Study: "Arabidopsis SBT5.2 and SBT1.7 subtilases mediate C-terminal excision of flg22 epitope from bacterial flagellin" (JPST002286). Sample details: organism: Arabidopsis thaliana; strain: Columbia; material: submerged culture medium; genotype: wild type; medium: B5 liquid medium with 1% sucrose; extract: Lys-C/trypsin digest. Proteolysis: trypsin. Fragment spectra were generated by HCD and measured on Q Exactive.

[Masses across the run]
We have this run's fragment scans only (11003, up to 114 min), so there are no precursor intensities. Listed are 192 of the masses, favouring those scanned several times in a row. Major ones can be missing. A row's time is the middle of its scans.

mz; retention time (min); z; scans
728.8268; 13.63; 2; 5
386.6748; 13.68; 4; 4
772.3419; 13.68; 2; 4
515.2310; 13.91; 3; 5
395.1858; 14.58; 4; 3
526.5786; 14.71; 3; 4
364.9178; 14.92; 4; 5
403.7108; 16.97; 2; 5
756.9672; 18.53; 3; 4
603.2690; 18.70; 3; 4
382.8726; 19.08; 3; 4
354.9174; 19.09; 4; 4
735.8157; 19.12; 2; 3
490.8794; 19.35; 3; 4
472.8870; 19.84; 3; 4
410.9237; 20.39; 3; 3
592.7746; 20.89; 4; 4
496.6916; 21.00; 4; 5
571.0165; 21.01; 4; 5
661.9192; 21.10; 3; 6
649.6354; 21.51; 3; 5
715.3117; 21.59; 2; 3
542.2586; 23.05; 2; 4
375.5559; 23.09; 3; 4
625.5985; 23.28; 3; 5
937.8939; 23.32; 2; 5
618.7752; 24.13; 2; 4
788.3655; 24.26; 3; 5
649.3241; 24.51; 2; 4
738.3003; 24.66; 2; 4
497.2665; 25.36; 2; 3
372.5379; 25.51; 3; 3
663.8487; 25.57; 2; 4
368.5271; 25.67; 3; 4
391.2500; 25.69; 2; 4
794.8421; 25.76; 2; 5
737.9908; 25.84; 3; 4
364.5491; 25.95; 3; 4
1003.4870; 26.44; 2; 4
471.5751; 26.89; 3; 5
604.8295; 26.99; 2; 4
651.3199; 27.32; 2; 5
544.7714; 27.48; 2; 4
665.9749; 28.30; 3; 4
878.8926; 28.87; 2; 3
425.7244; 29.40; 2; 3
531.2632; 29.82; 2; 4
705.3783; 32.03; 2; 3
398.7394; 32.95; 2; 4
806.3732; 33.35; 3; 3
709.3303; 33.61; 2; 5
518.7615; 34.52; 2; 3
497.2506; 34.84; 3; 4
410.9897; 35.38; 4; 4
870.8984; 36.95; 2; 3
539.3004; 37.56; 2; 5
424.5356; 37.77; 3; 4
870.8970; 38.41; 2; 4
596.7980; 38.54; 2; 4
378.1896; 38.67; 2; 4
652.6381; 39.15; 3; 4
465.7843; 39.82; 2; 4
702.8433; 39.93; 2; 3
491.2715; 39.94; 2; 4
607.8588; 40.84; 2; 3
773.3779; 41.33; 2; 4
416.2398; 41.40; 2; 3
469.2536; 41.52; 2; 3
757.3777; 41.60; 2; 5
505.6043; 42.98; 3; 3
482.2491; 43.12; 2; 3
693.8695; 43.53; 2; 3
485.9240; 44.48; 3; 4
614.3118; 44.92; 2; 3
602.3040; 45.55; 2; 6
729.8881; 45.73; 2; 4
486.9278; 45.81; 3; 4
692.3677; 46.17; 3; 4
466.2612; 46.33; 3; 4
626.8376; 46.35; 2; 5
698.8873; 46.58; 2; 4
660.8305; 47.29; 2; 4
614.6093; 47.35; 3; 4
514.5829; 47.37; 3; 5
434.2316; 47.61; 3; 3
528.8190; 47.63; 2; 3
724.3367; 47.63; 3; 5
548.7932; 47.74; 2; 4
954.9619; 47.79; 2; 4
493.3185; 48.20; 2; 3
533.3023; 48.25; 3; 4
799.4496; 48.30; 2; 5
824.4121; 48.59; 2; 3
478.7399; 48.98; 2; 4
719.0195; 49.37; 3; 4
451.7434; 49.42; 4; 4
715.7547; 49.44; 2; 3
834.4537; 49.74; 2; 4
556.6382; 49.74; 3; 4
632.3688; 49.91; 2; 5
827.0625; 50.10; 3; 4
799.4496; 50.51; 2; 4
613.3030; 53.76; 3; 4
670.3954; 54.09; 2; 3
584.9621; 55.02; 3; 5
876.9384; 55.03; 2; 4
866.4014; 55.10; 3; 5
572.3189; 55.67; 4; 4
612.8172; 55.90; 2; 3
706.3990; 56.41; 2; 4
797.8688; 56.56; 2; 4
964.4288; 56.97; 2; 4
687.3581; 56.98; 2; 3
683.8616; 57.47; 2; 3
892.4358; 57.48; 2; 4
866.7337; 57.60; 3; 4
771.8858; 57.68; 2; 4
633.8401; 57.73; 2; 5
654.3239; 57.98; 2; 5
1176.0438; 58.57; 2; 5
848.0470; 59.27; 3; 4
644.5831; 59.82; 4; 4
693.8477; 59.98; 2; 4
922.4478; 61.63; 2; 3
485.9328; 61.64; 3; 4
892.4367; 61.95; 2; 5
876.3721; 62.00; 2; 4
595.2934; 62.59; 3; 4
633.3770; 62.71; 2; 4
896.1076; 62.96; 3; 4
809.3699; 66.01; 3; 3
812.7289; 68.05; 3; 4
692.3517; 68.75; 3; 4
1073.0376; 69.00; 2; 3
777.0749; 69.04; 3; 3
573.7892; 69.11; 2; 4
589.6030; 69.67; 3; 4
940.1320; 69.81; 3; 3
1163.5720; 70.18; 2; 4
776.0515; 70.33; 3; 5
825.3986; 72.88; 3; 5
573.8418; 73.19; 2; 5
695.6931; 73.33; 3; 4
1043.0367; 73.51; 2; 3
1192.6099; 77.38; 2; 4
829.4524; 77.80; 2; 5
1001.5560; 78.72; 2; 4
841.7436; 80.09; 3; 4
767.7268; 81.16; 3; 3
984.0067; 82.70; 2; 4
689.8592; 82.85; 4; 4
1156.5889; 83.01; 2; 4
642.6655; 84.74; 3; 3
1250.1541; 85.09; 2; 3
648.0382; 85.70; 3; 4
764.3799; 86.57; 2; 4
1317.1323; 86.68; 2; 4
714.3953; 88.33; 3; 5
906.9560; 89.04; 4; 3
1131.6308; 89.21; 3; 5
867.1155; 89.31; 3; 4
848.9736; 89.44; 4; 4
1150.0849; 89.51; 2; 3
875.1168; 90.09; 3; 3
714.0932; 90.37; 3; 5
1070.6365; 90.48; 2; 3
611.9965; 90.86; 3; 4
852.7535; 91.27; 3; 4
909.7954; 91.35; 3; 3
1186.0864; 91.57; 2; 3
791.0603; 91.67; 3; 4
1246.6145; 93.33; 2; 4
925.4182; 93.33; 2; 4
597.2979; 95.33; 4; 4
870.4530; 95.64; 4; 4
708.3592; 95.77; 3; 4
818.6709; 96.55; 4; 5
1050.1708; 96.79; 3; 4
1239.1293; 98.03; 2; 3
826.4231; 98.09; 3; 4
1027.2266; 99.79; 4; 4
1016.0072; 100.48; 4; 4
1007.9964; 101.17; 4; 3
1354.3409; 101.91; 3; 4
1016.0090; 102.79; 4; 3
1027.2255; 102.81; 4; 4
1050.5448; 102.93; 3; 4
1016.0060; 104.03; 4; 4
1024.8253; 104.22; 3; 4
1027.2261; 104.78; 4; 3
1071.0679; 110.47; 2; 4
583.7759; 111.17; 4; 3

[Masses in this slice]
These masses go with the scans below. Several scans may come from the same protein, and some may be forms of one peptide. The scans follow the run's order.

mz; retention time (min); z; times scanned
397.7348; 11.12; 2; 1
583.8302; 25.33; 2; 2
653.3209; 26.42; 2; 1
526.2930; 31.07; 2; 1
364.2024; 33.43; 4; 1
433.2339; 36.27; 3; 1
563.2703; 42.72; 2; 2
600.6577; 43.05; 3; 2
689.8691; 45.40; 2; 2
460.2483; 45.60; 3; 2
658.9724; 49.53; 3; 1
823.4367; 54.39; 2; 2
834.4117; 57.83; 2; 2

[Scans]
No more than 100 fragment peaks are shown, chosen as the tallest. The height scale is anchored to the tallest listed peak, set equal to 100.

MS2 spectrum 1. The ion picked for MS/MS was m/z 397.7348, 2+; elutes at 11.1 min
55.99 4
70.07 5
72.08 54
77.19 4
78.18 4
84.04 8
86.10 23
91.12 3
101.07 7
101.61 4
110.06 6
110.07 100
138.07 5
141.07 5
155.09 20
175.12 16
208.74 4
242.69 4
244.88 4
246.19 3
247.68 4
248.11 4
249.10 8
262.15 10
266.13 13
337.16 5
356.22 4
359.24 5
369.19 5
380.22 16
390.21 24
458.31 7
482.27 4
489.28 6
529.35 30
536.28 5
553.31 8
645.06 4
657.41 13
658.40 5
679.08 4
Peaks accounted for: {"y1 +R": 175.12, "y3 +AL": 359.24, "y4 +V": 458.31, "y5 +A": 529.35, "y6 +Q": 657.41, "b2 +HQ": 266.13, "b3 +A": 337.16, "b2-H2O": 248.11, "b2-NH3": 249.10, "immonium V": 72.08, "immonium Q-NH3": 84.04, "immonium L/I": 86.10, "immonium Q": 101.07, "immonium H": 110.07}
Match: HQAVALR
Probability correct: 75%
Could also be: HQAVAIR, 25%
Mass alone cannot separate the I and L versions.
Source protein: Probable pectinesterase/pectinesterase inhibitor 12 (PME12, O48711, Arabidopsis thaliana) (or a close relative)

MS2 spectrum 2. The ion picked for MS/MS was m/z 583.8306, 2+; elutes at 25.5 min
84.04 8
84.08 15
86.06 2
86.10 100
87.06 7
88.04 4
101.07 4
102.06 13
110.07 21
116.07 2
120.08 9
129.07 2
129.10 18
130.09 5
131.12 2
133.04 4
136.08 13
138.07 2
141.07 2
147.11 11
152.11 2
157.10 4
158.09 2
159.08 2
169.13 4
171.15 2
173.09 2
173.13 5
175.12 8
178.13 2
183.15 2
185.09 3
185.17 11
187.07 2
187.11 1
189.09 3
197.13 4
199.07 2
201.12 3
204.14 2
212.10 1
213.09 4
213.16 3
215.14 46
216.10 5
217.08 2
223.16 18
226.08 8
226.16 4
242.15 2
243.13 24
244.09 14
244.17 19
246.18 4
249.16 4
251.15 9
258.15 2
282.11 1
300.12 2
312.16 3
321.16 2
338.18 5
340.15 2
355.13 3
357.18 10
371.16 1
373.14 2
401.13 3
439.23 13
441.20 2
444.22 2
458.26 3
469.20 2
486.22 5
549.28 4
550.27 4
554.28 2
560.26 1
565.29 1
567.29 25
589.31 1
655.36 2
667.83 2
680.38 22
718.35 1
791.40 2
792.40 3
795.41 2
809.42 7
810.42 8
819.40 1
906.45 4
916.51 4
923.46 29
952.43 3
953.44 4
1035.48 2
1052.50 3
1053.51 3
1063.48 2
Peaks accounted for: {"y1 +K": 147.11, "y2 +P": 244.17, "y9": 916.51, "b2 +HI": 251.15, "b3 +S": 338.18, "b8": 810.42, "y1-H2O": 129.10, "y1-NH3": 130.09, "y2-H2O": 226.16, "y5-H2O^2+": 249.16, "b8-H2O": 792.40, "a2": 223.16, "immonium K-NH3": 84.08, "immonium L/I": 86.10, "immonium N": 87.06, "immonium H": 110.07}
Match: HISNSLSALPK
Probability correct: 99%
Could also be: none close
Source protein: Probable pectinesterase/pectinesterase inhibitor 12 (PME12, O48711, Arabidopsis thaliana)

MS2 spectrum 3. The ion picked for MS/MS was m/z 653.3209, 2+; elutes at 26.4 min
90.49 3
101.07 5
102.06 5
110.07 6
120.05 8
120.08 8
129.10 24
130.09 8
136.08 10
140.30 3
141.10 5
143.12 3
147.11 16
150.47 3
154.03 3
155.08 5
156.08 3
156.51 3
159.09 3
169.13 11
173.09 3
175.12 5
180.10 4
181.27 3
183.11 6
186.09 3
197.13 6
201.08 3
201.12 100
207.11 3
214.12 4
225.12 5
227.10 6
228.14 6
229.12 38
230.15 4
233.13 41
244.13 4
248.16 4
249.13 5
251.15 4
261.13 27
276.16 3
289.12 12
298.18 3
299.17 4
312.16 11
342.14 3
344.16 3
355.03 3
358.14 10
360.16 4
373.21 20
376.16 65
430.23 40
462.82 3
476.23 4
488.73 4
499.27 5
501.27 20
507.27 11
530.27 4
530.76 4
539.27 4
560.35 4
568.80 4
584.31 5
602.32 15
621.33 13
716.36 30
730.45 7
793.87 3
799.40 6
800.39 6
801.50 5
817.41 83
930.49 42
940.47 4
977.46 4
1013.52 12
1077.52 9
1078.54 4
Peaks accounted for: {"y1 +K": 147.11, "y2 +E": 276.16, "y3 +P": 373.21, "y4 +G": 430.23, "y5 +A": 501.27, "y6 +T": 602.32, "y7 +N": 716.36, "y8 +T": 817.41, "y9 +I": 930.49, "y10 +M[Oxidation]": 1077.52, "y10^2+": 539.27, "b2 +DI": 229.12, "b3 +M[Oxidation]": 376.16, "y1-H2O": 129.10, "y1-NH3": 130.09, "y6-H2O": 584.31, "y8-H2O": 799.40, "y10-CH4SO^2+": 507.27, "y10-H2O^2+": 530.27, "b3-CH4SO": 312.16, "b3-H2O": 358.14, "a2": 201.12, "parent-CH4SO^2+": 621.33, "GP internal": 155.08, "TA internal": 173.09, "PE internal": 227.10, "IM[Oxidation]-CO internal": 233.13, "IM[Oxidation] internal": 261.13, "NTAG internal": 344.16, "immonium E": 102.06, "y8-H2O M+1": 800.39}
Match: DIM[Oxidation]ITNTAGPEK
Probability correct: 99%
Could also be: none close
Source protein: Probable pectinesterase/pectinesterase inhibitor 12 (PME12, O48711, Arabidopsis thaliana)

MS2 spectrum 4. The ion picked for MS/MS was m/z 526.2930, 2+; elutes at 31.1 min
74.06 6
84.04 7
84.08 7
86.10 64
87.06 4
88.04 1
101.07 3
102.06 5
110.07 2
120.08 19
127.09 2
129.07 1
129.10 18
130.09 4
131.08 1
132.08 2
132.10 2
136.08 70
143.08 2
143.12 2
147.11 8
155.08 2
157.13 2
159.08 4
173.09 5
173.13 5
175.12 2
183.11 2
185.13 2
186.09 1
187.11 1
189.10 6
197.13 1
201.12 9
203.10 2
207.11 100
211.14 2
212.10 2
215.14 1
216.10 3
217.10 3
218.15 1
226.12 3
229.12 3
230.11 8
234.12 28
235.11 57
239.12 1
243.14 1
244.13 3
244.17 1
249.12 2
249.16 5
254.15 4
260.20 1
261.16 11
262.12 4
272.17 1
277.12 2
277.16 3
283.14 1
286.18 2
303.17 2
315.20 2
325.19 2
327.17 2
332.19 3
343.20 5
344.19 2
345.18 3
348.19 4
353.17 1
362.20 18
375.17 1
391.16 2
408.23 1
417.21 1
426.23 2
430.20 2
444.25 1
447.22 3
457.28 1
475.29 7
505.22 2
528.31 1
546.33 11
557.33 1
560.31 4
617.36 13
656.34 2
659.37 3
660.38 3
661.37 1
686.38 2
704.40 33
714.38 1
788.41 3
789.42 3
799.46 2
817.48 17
Peaks accounted for: {"y1 +K": 147.11, "y2 +N": 261.16, "y3 +T": 362.20, "y4 +L": 475.29, "y5 +A": 546.33, "y6 +A": 617.36, "y7 +S": 704.40, "y8 +L": 817.48, "b2 +AY": 235.11, "b3 +L": 348.19, "y1-H2O": 129.10, "y1-NH3": 130.09, "y2-H2O": 243.14, "y2-NH3": 244.13, "y3-H2O": 344.19, "y3-NH3": 345.18, "y4-H2O": 457.28, "y5-H2O": 528.31, "y7-H2O": 686.38, "y8-H2O": 799.46, "b2-H2O": 217.10, "b4-H2O": 417.21, "a2": 207.11, "SA-CO internal": 131.08, "AA internal": 143.08, "AL-CO internal": 157.13, "SA internal": 159.08, "LS-CO internal": 173.13, "LS-H2O internal": 183.11, "AL internal": 185.13, "LT-H2O internal": 197.13, "LS internal": 201.12, "SAA-H2O internal": 212.10, "LT internal": 215.14, "TN internal": 216.10, "SAA internal": 230.11, "YL-CO internal": 249.16, "YL internal": 277.16, "ALT internal": 286.18, "LSAA internal": 343.20, "immonium T": 74.06, "immonium K-NH3": 84.08, "immonium L/I": 86.10, "immonium N": 87.06, "immonium Y": 136.08}
Match: AYLSAALTNK
Probability correct: 99%
Could also be: none close
Source protein: Probable pectinesterase/pectinesterase inhibitor 12 (PME12, O48711, Arabidopsis thaliana)

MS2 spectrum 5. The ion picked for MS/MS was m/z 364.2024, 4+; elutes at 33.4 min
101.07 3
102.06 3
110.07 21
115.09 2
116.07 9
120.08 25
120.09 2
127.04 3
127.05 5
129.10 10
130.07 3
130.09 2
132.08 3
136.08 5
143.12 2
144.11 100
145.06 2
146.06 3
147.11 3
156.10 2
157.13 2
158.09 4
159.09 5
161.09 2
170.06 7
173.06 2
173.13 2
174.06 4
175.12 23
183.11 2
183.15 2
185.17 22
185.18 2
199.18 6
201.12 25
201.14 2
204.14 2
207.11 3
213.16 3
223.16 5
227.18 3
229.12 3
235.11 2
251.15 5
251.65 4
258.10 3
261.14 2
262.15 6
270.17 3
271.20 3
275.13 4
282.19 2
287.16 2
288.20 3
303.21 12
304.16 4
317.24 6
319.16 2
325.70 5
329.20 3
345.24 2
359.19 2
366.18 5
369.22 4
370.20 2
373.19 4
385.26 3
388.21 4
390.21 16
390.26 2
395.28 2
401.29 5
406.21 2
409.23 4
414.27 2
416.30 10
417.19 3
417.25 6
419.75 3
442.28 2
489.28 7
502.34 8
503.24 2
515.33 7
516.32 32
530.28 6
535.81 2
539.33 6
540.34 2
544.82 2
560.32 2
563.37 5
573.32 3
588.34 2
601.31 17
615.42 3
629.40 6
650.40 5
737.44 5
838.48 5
Peaks accounted for: {"y1 +R": 175.12, "y2 +K": 303.21, "y3 +L": 416.30, "y4 +F": 563.37, "y4^2+": 282.19, "y5 +S": 650.40, "y5^2+": 325.70, "y6 +S": 737.44, "y6^2+": 369.22, "y7 +T": 838.48, "y7^2+": 419.75, "y9^2+ +HI": 544.82, "y10^3+ +H": 409.23, "b2 +DL": 229.12, "b3 +H": 366.18, "b4 +H": 503.24, "b6^2+ +IT": 359.19, "y1-NH3": 158.09, "y9-H2O^2+": 535.81, "a2": 201.12, "LHH internal": 388.21, "immonium H": 110.07, "immonium F": 120.08}
Match: DLHHITSSFLKR
Probability correct: 99%
Could also be: none close
Source protein: Probable pectinesterase/pectinesterase inhibitor 12 (PME12, O48711, Arabidopsis thaliana)

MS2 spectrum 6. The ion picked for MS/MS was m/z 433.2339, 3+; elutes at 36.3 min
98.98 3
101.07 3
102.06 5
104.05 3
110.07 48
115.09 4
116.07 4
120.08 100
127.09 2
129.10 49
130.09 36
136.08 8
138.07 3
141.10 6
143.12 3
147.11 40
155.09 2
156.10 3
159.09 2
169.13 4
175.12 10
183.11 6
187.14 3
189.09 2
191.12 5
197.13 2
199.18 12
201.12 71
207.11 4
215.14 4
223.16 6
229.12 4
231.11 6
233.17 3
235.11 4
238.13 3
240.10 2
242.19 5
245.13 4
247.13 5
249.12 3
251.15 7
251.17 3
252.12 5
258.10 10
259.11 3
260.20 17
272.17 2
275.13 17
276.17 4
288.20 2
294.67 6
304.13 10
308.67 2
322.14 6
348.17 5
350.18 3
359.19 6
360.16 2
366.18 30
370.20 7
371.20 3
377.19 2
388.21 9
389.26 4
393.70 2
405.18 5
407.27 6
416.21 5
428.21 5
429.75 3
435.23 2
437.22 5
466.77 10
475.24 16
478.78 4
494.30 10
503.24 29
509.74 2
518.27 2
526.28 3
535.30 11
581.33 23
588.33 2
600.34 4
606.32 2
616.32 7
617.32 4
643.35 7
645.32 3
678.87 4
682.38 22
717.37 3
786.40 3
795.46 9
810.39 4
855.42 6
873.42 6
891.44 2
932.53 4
Relative to scan 5, this peptide measures about 156.10 Da lighter. The peaks in common include scan 5's b2, b3, b4 and b6^2+. Shifted by that mass: scan 5's y2 to 147.11 (y1 here), y3 to 260.20 (y2 here), y4 to 407.27 (y3 here), y5 to 494.30 (y4 here), y6 to 581.33 (y5 here).
Peaks accounted for: {"y1 +K": 147.11, "y2 +L": 260.20, "y3 +F": 407.27, "y4 +S": 494.30, "y5 +S": 581.33, "y6 +T": 682.38, "y7 +I": 795.46, "y8^2+ +H": 466.77, "y9^2+ +H": 535.30, "b2 +DL": 229.12, "b3 +H": 366.18, "b4 +H": 503.24, "b4^2+": 252.12, "b5 +I": 616.32, "b5^2+": 308.67, "b6 +T": 717.37, "b6^2+": 359.19, "b8 +SS": 891.44, "y1-H2O": 129.10, "y1-NH3": 130.09, "y2-H2O": 242.19, "y3-H2O": 389.26, "y9-H2O^2+": 526.28, "b3-H2O": 348.17, "b6-H2O^2+": 350.18, "b7-H2O^2+": 393.70, "b8-H2O": 873.42, "b8-H2O^2+": 437.22, "a2": 201.12, "a4": 475.24, "a5": 588.33, "IT-CO internal": 187.14, "TS internal": 189.09, "IT-H2O internal": 197.13, "SF-CO internal": 207.11, "IT internal": 215.14, "SF internal": 235.11, "HH-CO internal": 247.13, "HH internal": 275.13, "SSF-H2O internal": 304.13, "SSF internal": 322.14, "LHH internal": 388.21, "SSFL internal": 435.23, "immonium H": 110.07, "immonium F": 120.08}
Match: DLHHITSSFLK
Probability correct: 99%
Could also be: none close
Source protein: Probable pectinesterase/pectinesterase inhibitor 12 (PME12, O48711, Arabidopsis thaliana)

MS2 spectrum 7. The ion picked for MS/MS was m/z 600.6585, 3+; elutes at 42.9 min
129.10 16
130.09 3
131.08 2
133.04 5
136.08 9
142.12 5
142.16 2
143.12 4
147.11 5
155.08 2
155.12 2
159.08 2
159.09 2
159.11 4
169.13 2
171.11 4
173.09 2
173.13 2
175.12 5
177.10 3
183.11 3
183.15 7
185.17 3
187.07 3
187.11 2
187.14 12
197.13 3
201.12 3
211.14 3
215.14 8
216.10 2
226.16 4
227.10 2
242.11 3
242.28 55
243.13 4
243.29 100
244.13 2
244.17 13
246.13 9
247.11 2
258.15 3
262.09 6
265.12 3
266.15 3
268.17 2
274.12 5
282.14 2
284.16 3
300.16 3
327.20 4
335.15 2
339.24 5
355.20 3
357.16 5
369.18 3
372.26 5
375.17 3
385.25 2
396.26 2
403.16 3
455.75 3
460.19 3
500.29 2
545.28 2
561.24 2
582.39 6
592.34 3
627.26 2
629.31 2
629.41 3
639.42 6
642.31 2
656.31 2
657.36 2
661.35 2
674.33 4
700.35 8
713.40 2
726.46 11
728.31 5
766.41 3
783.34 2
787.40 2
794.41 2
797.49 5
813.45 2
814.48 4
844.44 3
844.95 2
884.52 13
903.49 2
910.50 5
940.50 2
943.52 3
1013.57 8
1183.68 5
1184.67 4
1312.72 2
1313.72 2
Peaks accounted for: {"y1 +K": 147.11, "y2 +P": 244.17, "y3 +K": 372.26, "y5 +PL": 582.39, "y6 +G": 639.42, "y7 +S": 726.46, "y8 +A": 797.49, "y9 +S": 884.52, "y10 +E": 1013.57, "y12 +GL": 1183.68, "y12^2+": 592.34, "y13 +E": 1312.72, "y14^2+ +L": 713.40, "b2 +IT": 215.14, "b3 +C[Carbamidomethyl]": 375.17, "b6 +LEG": 674.33, "b7 +L": 787.40, "y1-H2O": 129.10, "y1-NH3": 130.09, "y2-H2O": 226.16, "b2-H2O": 197.13, "b3-H2O": 357.16, "b6-H2O": 656.31, "a2": 187.14, "ASG internal": 216.10, "SGP internal": 242.11, "GPL internal": 268.17, "LEG-H2O internal": 282.14, "LEG internal": 300.16, "PLK internal": 339.24, "SGPL internal": 355.20, "GPLK internal": 396.26, "C[Carbamidomethyl]LE internal": 403.16, "C[Carbamidomethyl]LEG internal": 460.19, "immonium C(cam)": 133.04, "y13 M+1": 1313.72}
Match: ITC[Carbamidomethyl]LEGLESASGPLKPK
Probability correct: 99%
Could also be: none close
Source protein: Probable pectinesterase/pectinesterase inhibitor 12 (PME12, O48711, Arabidopsis thaliana)

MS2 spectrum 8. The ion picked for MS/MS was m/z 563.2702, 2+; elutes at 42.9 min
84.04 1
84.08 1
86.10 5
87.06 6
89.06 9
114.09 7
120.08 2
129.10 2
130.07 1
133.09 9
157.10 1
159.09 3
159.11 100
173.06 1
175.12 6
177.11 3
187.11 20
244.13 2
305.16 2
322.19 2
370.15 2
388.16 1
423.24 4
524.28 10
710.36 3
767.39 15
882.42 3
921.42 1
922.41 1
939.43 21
Peaks accounted for: {"y1 +R": 175.12, "y2 +F": 322.19, "y3 +T": 423.24, "y4 +T": 524.28, "y5 +W": 710.36, "y6 +G": 767.39, "y7 +D": 882.42, "y8 +G": 939.43, "b2 +SV": 187.11, "b3 +G": 244.13, "y2-NH3": 305.16, "y8-H2O": 921.42, "y8-NH3": 922.41, "a2": 159.11, "VG-CO internal": 129.10, "VG internal": 157.10, "GD internal": 173.06, "immonium F": 120.08, "immonium W": 159.09}
Match: SVGDGWTTFR
Probability correct: 99%
Could also be: none close
Source protein: Probable pectinesterase/pectinesterase inhibitor 12 (PME12, O48711, Arabidopsis thaliana)

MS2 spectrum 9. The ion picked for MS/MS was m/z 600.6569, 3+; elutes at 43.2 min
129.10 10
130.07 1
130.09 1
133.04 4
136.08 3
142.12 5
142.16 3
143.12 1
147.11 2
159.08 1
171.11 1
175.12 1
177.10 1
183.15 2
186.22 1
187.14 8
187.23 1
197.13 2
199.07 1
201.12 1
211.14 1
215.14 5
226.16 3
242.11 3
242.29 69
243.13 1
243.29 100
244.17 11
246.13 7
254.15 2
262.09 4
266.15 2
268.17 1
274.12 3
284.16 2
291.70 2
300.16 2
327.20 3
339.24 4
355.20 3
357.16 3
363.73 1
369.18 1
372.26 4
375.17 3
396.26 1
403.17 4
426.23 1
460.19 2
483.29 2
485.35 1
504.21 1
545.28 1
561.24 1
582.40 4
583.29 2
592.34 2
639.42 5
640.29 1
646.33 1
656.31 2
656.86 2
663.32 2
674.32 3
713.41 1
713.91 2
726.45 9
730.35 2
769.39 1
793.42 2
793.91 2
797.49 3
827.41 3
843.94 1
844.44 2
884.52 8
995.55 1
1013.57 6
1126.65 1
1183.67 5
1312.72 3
The same precursor as scan 7 and at about the same time. The peaks in common include scan 7's y7, y8, y9, y10, y12, y12^2+, y13 and y14^2+.
Peaks accounted for: {"y1 +K": 147.11, "y2 +P": 244.17, "y3 +K": 372.26, "y4 +L": 485.35, "y5 +P": 582.40, "y5^2+": 291.70, "y6 +G": 639.42, "y7 +S": 726.45, "y7^2+": 363.73, "y8 +A": 797.49, "y9 +S": 884.52, "y10 +E": 1013.57, "y11 +L": 1126.65, "y12 +G": 1183.67, "y12^2+": 592.34, "y13 +E": 1312.72, "y13^2+": 656.86, "y14^2+ +L": 713.41, "y15^2+ +C[Carbamidomethyl]": 793.42, "y16^2+ +T": 843.94, "b2 +IT": 215.14, "b3 +C[Carbamidomethyl]": 375.17, "b6 +LEG": 674.32, "y1-H2O": 129.10, "y1-NH3": 130.09, "y2-H2O": 226.16, "y10-H2O": 995.55, "b2-H2O": 197.13, "b3-H2O": 357.16, "b6-H2O": 656.31, "b7-H2O": 769.39, "a2": 187.14, "SGP internal": 242.11, "GPL internal": 268.17, "LEG internal": 300.16, "PLK internal": 339.24, "SGPL internal": 355.20, "GPLK internal": 396.26, "C[Carbamidomethyl]LE internal": 403.17, "C[Carbamidomethyl]LEG internal": 460.19, "TC[Carbamidomethyl]LE internal": 504.21, "immonium C(cam)": 133.04, "y14^2+ M+1": 713.91, "y15^2+ M+1": 793.91, "y16^2+ M+1": 844.44}
Match: ITC[Carbamidomethyl]LEGLESASGPLKPK
Probability correct: 99%
Could also be: none close
Source protein: Probable pectinesterase/pectinesterase inhibitor 12 (PME12, O48711, Arabidopsis thaliana)

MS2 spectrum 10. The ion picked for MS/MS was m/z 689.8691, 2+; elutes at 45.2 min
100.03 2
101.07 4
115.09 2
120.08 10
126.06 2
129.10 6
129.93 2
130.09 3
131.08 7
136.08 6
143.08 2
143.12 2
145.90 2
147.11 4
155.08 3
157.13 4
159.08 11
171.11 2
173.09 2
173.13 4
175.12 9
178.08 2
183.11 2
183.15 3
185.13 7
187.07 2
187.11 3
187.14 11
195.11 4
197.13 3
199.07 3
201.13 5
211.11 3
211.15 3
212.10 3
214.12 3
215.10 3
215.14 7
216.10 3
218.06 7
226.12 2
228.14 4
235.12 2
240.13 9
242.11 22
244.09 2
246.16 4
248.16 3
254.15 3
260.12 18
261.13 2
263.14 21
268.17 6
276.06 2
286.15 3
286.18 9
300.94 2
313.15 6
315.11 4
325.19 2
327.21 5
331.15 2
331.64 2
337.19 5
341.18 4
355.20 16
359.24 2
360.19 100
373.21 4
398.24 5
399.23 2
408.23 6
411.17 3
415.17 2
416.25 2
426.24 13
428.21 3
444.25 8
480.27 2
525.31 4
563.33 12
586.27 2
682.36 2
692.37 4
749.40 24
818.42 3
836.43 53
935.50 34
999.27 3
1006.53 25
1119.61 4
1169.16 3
Peaks accounted for: {"y1 +R": 175.12, "y2 +A": 246.16, "y3 +L": 359.24, "y5 +GF": 563.33, "y6 +E": 692.37, "y7 +G": 749.40, "y8 +S": 836.43, "y9 +V": 935.50, "y10 +A": 1006.53, "y11 +L": 1119.61, "b2 +SA": 159.08, "b3 +T": 260.12, "b4 +L": 373.21, "b5 +A": 444.25, "y8-H2O": 818.42, "b3-H2O": 242.11, "b4-H2O": 355.20, "b5-H2O": 426.24, "b6-H2O": 525.31, "a2": 131.08, "a5": 416.25, "AV-CO internal": 143.12, "AT-H2O internal": 155.08, "LA-CO internal": 157.13, "AV internal": 171.11, "AT internal": 173.09, "LA internal": 185.13, "GE internal": 187.07, "VS internal": 187.11, "TL-CO internal": 187.14, "TL-H2O internal": 197.13, "TL internal": 215.14, "GEG internal": 244.09, "ATL-H2O internal": 268.17, "ATL internal": 286.18, "immonium F": 120.08}
Match: SATLAVSGEGFLAR
Probability correct: 99%
Could also be: none close
Source protein: Probable pectinesterase/pectinesterase inhibitor 12 (PME12, O48711, Arabidopsis thaliana)

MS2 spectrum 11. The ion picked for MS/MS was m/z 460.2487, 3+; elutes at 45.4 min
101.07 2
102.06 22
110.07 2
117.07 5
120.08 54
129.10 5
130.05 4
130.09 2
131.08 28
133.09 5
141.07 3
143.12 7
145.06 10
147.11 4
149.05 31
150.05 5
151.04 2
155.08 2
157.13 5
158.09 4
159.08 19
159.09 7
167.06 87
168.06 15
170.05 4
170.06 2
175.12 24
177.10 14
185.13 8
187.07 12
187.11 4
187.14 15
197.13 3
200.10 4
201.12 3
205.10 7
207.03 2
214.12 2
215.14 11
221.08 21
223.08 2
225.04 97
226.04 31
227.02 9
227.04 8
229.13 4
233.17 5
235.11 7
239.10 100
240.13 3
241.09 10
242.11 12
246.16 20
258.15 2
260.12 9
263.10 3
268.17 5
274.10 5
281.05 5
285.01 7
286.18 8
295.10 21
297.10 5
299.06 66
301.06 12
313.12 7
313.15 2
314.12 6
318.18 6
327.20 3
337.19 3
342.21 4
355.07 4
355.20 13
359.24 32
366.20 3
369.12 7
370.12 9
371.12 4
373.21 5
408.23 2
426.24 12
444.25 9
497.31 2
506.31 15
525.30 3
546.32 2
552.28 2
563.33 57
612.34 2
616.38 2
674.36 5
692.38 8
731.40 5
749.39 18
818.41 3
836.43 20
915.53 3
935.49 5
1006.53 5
Same neutral mass as scan 10, at another charge and at about the same time. Shared peaks include scan 10's y2, y3, y5, y6, y7, y8, y9 and y10.
Peaks accounted for: {"y1 +R": 175.12, "y2 +A": 246.16, "y3 +L": 359.24, "y4 +F": 506.31, "y5 +G": 563.33, "y6 +E": 692.38, "y7 +G": 749.39, "y8 +S": 836.43, "y9 +V": 935.49, "y10 +A": 1006.53, "b2 +SA": 159.08, "b3 +T": 260.12, "b4 +L": 373.21, "b5 +A": 444.25, "y1-NH3": 158.09, "y2-NH3": 229.13, "y3-NH3": 342.21, "y6-H2O": 674.36, "y7-H2O^2+": 366.20, "y8-H2O": 818.41, "b2-H2O": 141.07, "b3-H2O": 242.11, "b4-H2O": 355.20, "b5-H2O": 426.24, "b6-H2O": 525.30, "b7-H2O": 612.34, "a2": 131.08, "AVS-H2O internal": 240.13, "AVS internal": 258.15, "ATL-H2O internal": 268.17, "SGE internal": 274.10, "ATL internal": 286.18, "GFL internal": 318.18, "immonium E": 102.06, "immonium F": 120.08}
Match: SATLAVSGEGFLAR
Probability correct: 99%
Could also be: none close
Source protein: Probable pectinesterase/pectinesterase inhibitor 12 (PME12, O48711, Arabidopsis thaliana)

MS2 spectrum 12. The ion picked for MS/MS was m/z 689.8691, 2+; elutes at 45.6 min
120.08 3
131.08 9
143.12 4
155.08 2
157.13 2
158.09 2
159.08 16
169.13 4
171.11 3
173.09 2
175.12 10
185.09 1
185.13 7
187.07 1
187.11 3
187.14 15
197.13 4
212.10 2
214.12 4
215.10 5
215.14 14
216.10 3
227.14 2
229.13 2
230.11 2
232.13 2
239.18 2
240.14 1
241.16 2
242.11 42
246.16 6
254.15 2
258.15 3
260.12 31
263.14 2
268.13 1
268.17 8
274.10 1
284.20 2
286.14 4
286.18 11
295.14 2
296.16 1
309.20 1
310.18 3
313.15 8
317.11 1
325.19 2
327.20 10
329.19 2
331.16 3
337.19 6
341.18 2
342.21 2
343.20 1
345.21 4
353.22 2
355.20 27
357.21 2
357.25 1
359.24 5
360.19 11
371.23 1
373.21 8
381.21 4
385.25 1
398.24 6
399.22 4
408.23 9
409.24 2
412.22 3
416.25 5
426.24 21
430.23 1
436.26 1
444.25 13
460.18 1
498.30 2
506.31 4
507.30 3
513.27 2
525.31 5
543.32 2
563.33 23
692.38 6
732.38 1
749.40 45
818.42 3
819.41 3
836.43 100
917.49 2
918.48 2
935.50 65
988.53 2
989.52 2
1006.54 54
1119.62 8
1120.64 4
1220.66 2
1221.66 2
Same precursor as scan 10 and at about the same time. The peaks in common include that scan's y3, y5, y6, y7, y8, y9, y10 and y11.
Peaks accounted for: {"y1 +R": 175.12, "y2 +A": 246.16, "y3 +L": 359.24, "y4 +F": 506.31, "y5 +G": 563.33, "y6 +E": 692.38, "y7 +G": 749.40, "y8 +S": 836.43, "y9 +V": 935.50, "y10 +A": 1006.54, "y11 +L": 1119.62, "y12 +T": 1220.66, "b2 +SA": 159.08, "b3 +T": 260.12, "b4 +L": 373.21, "b5 +A": 444.25, "b6 +V": 543.32, "y1-NH3": 158.09, "y2-NH3": 229.13, "y3-NH3": 342.21, "y7-NH3": 732.38, "y8-H2O": 818.42, "y9-H2O": 917.49, "y9-NH3": 918.48, "y10-H2O": 988.53, "y10-NH3": 989.52, "b3-H2O": 242.11, "b4-H2O": 355.20, "b5-H2O": 426.24, "b6-H2O": 525.31, "a2": 131.08, "a3": 232.13, "a4": 345.21, "a5": 416.25, "AV-CO internal": 143.12, "AT-H2O internal": 155.08, "LA-CO internal": 157.13, "AV internal": 171.11, "AT internal": 173.09, "LA internal": 185.13, "GE internal": 187.07, "VS internal": 187.11, "TL-CO internal": 187.14, "TL-H2O internal": 197.13, "TL internal": 215.14, "AVS-H2O internal": 240.14, "AVS internal": 258.15, "ATL-H2O internal": 268.17, "SGE internal": 274.10, "LAV internal": 284.20, "ATL internal": 286.18, "ATLA internal": 357.21, "LAVS internal": 371.23, "TLAV internal": 385.25, "immonium F": 120.08, "y12 M+1": 1221.66}
Match: SATLAVSGEGFLAR
Probability correct: 99%
Could also be: none close
Source protein: Probable pectinesterase/pectinesterase inhibitor 12 (PME12, O48711, Arabidopsis thaliana)

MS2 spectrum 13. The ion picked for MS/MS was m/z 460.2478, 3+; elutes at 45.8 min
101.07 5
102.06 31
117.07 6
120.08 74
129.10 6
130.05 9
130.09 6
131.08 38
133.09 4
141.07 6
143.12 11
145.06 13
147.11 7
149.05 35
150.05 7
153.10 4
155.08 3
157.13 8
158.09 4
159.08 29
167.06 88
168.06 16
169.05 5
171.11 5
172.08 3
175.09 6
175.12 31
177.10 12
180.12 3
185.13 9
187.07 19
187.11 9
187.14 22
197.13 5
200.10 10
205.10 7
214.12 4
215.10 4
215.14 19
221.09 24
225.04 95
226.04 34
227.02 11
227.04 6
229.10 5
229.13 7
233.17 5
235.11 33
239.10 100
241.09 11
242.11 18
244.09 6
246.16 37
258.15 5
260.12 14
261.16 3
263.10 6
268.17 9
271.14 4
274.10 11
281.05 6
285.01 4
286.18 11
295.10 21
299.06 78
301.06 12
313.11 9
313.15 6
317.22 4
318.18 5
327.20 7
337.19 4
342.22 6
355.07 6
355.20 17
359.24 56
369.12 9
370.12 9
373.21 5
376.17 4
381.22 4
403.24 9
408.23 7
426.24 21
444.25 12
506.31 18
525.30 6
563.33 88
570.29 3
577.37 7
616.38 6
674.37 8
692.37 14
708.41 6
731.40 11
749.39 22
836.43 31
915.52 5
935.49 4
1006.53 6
The same neutral mass as scan 10, at another charge. Shared peaks include that scan's y2, y3, y5, y6, y7, y8, y9 and y10.
Peaks accounted for: {"y1 +R": 175.12, "y2 +A": 246.16, "y3 +L": 359.24, "y3^2+": 180.12, "y4 +F": 506.31, "y5 +G": 563.33, "y6 +E": 692.37, "y7 +G": 749.39, "y8 +S": 836.43, "y9 +V": 935.49, "y10 +A": 1006.53, "b2 +SA": 159.08, "b3 +T": 260.12, "b4 +L": 373.21, "b5 +A": 444.25, "y1-NH3": 158.09, "y2-NH3": 229.13, "y3-NH3": 342.22, "y6-H2O": 674.37, "b2-H2O": 141.07, "b3-H2O": 242.11, "b4-H2O": 355.20, "b5-H2O": 426.24, "b6-H2O": 525.30, "a2": 131.08, "GEG internal": 244.09, "AVS internal": 258.15, "ATL-H2O internal": 268.17, "SGE internal": 274.10, "ATL internal": 286.18, "GFL internal": 318.18, "immonium E": 102.06, "immonium F": 120.08}
Match: SATLAVSGEGFLAR
Probability correct: 99%
Could also be: none close
Source protein: Probable pectinesterase/pectinesterase inhibitor 12 (PME12, O48711, Arabidopsis thaliana)

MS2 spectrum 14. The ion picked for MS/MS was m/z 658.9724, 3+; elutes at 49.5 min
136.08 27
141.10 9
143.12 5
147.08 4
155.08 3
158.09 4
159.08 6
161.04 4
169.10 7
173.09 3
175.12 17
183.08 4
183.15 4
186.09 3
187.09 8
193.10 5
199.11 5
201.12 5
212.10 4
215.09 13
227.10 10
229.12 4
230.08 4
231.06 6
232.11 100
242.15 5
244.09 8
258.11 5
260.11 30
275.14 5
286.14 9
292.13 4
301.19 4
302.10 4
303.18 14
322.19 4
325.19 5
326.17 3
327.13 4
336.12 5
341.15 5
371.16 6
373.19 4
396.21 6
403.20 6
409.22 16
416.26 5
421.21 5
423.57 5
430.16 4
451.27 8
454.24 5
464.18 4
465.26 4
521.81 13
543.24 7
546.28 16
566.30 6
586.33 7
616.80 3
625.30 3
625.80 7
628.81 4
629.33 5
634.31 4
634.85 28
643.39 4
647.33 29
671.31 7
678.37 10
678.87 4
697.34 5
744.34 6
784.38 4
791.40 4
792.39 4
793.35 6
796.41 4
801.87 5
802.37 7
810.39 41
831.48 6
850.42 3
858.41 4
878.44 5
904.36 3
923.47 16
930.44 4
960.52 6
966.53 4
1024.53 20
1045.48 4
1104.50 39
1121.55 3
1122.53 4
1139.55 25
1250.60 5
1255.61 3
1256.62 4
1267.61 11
Peaks accounted for: {"y1 +R": 175.12, "y2 +F": 322.19, "y3 +S": 409.22, "y4 +H": 546.28, "y5 +T": 647.33, "y6 +Y": 810.39, "y7 +L": 923.47, "y8 +T": 1024.53, "y9 +D": 1139.55, "y10 +Q": 1267.61, "y10^2+": 634.31, "y12^2+ +GY": 744.34, "y13^2+ +D": 801.87, "y14^2+ +I": 858.41, "b2 +C[Carbamidomethyl]V": 260.11, "b3 +I": 373.19, "y1-NH3": 158.09, "y9-H2O": 1121.55, "y9-NH3": 1122.53, "y10-H2O^2+": 625.30, "y10-NH3^2+": 625.80, "a2": 232.11, "ID-CO internal": 201.12, "ID internal": 229.12, "QD internal": 244.09, "IDG internal": 286.14, "YQ internal": 292.13, "DGY internal": 336.12, "DGYQ internal": 464.18, "immonium Y": 136.08, "y13^2+ M+1": 802.37}
Match: C[Carbamidomethyl]VIDGYQDTLYTHSFR
Probability correct: 99%
Could also be: none close
Source protein: Probable pectinesterase/pectinesterase inhibitor 12 (PME12, O48711, Arabidopsis thaliana)

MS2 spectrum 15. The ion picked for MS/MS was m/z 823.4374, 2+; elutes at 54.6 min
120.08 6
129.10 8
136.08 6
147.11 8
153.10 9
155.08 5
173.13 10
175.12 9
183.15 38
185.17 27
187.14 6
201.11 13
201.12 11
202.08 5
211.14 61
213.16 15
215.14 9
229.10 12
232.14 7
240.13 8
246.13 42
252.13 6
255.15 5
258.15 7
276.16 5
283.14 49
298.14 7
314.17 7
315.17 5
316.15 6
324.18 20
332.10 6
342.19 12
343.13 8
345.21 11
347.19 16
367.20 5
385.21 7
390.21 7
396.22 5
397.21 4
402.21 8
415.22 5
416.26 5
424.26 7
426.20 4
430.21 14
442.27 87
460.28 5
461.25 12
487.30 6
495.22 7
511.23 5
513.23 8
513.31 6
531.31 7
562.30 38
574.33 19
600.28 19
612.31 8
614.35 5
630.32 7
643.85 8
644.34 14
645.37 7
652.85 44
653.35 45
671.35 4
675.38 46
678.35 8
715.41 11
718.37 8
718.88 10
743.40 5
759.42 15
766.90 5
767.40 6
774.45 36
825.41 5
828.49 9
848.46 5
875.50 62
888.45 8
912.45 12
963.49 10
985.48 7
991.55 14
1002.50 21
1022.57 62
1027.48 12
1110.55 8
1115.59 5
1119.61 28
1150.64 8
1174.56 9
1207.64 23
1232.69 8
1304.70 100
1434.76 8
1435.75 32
Peaks accounted for: {"y1 +R": 175.12, "y3 +QS": 390.21, "y4 +A": 461.25, "y5 +T": 562.30, "y6 +I": 675.38, "y7 +V": 774.45, "y8 +T": 875.50, "y9 +F": 1022.57, "y11 +GQ": 1207.64, "y12 +P": 1304.70, "y12^2+": 652.85, "y13 +M": 1435.75, "y13^2+": 718.37, "y14^2+ +P": 766.90, "b2 +LP": 211.14, "b3 +M": 342.19, "y12-H2O^2+": 643.85, "y12-NH3^2+": 644.34, "b3-H2O": 324.18, "a2": 183.15, "PG internal": 155.08, "TV-CO internal": 173.13, "VI-CO internal": 185.17, "IT-CO internal": 187.14, "PM-CO internal": 201.11, "TV internal": 201.12, "VI internal": 213.16, "IT internal": 215.14, "PM internal": 229.10, "PGQ internal": 283.14, "PGQF internal": 430.21, "PMPGQ internal": 511.23, "PGQFTV internal": 630.32, "immonium F": 120.08, "y12^2+ M+1": 653.35, "y13^2+ M+1": 718.88, "y14^2+ M+1": 767.40}
Match: LPMPGQFTVITAQSR
Probability correct: 99%
Could also be: none close
Source protein: Probable pectinesterase/pectinesterase inhibitor 12 (PME12, O48711, Arabidopsis thaliana)

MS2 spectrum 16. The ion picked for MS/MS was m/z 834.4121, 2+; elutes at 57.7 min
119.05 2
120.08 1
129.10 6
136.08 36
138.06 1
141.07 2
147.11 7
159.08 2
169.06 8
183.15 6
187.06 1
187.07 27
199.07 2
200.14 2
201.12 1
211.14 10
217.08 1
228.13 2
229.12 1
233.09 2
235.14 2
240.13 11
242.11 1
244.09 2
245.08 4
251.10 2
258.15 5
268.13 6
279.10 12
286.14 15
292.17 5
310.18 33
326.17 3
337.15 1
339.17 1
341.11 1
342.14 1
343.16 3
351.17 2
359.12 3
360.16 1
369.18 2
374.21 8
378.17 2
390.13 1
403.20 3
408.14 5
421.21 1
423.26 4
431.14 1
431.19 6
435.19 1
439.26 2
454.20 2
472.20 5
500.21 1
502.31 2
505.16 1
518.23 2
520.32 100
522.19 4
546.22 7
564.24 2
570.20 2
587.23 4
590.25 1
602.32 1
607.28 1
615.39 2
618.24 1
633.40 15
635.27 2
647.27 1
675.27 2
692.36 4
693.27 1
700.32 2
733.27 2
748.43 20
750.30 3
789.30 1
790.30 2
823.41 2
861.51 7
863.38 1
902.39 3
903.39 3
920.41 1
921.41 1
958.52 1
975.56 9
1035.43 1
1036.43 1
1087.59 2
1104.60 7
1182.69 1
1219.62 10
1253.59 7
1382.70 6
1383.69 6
Peaks accounted for: {"y1 +K": 147.11, "y2 +Y": 310.18, "y3 +I": 423.26, "y4 +P": 520.32, "y5 +I": 633.40, "y6 +D": 748.43, "y7 +I": 861.51, "y8 +N": 975.56, "y9 +E": 1104.60, "y10 +D": 1219.62, "y11 +Y": 1382.70, "b2 +EG": 187.07, "b3 +V": 286.14, "b5 +YD": 564.24, "b6 +E": 693.27, "b9 +NID": 1035.43, "y1-H2O": 129.10, "y2-H2O": 292.17, "y4-H2O": 502.31, "y8-NH3": 958.52, "b2-H2O": 169.06, "b3-H2O": 268.13, "b4-H2O": 431.19, "b5-H2O": 546.22, "b6-H2O": 675.27, "b7-H2O": 789.30, "b7-NH3": 790.30, "b8-H2O": 902.39, "a2": 159.08, "a3": 258.15, "IP-CO internal": 183.15, "NI-CO internal": 200.14, "ID-CO internal": 201.12, "IP internal": 211.14, "DE-CO internal": 217.08, "NI internal": 228.13, "ID internal": 229.12, "EN internal": 244.09, "DE internal": 245.08, "YD-CO internal": 251.10, "YD internal": 279.10, "DIP internal": 326.17, "DEN-H2O internal": 341.11, "NID internal": 343.16, "DEN internal": 359.12, "PIY internal": 374.21, "VYD internal": 378.17, "YDE-H2O internal": 390.13, "YDE internal": 408.14, "GVYD internal": 435.19, "IDIP internal": 439.26, "DENI internal": 472.20, "YDEN internal": 522.19, "immonium Y": 136.08, "b8-H2O M+1": 903.39, "b9 M+1": 1036.43, "y11 M+1": 1383.69}
Match: EGVYDENIDIPIYK
Probability correct: 99%
Could also be: none close
Source protein: Probable pectinesterase/pectinesterase inhibitor 12 (PME12, O48711, Arabidopsis thaliana)

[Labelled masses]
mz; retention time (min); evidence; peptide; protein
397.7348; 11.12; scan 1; HQAVALR (I or L uncertain); PME12 (or a close relative)
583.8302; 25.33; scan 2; HISNSLSALPK; PME12
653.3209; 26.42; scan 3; DIM[Oxidation]ITNTAGPEK; PME12
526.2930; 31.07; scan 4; AYLSAALTNK; PME12
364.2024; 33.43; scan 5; DLHHITSSFLKR; PME12
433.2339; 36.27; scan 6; DLHHITSSFLK; PME12
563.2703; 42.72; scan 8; SVGDGWTTFR; PME12
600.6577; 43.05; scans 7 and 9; ITC[Carbamidomethyl]LEGLESASGPLKPK; PME12
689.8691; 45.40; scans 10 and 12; SATLAVSGEGFLAR; PME12
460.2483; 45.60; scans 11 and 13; SATLAVSGEGFLAR; PME12
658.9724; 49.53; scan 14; C[Carbamidomethyl]VIDGYQDTLYTHSFR; PME12
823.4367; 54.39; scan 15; LPMPGQFTVITAQSR; PME12
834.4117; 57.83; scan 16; EGVYDENIDIPIYK; PME12

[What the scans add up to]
- Scans 1, 2, 3, 4, 5, 6, 7, 8, 9, 10, 11, 12, 13, 14, 15 and 16: 12 peptides of Probable pectinesterase/pectinesterase inhibitor 12 (PME12, O48711, Arabidopsis thaliana). These scans cover residues 110-121, 141-167, 178-188, 272-285, 305-347, 358-373 and 405-419 of its 547 residues. 1 of the peptides could also come from a close relative.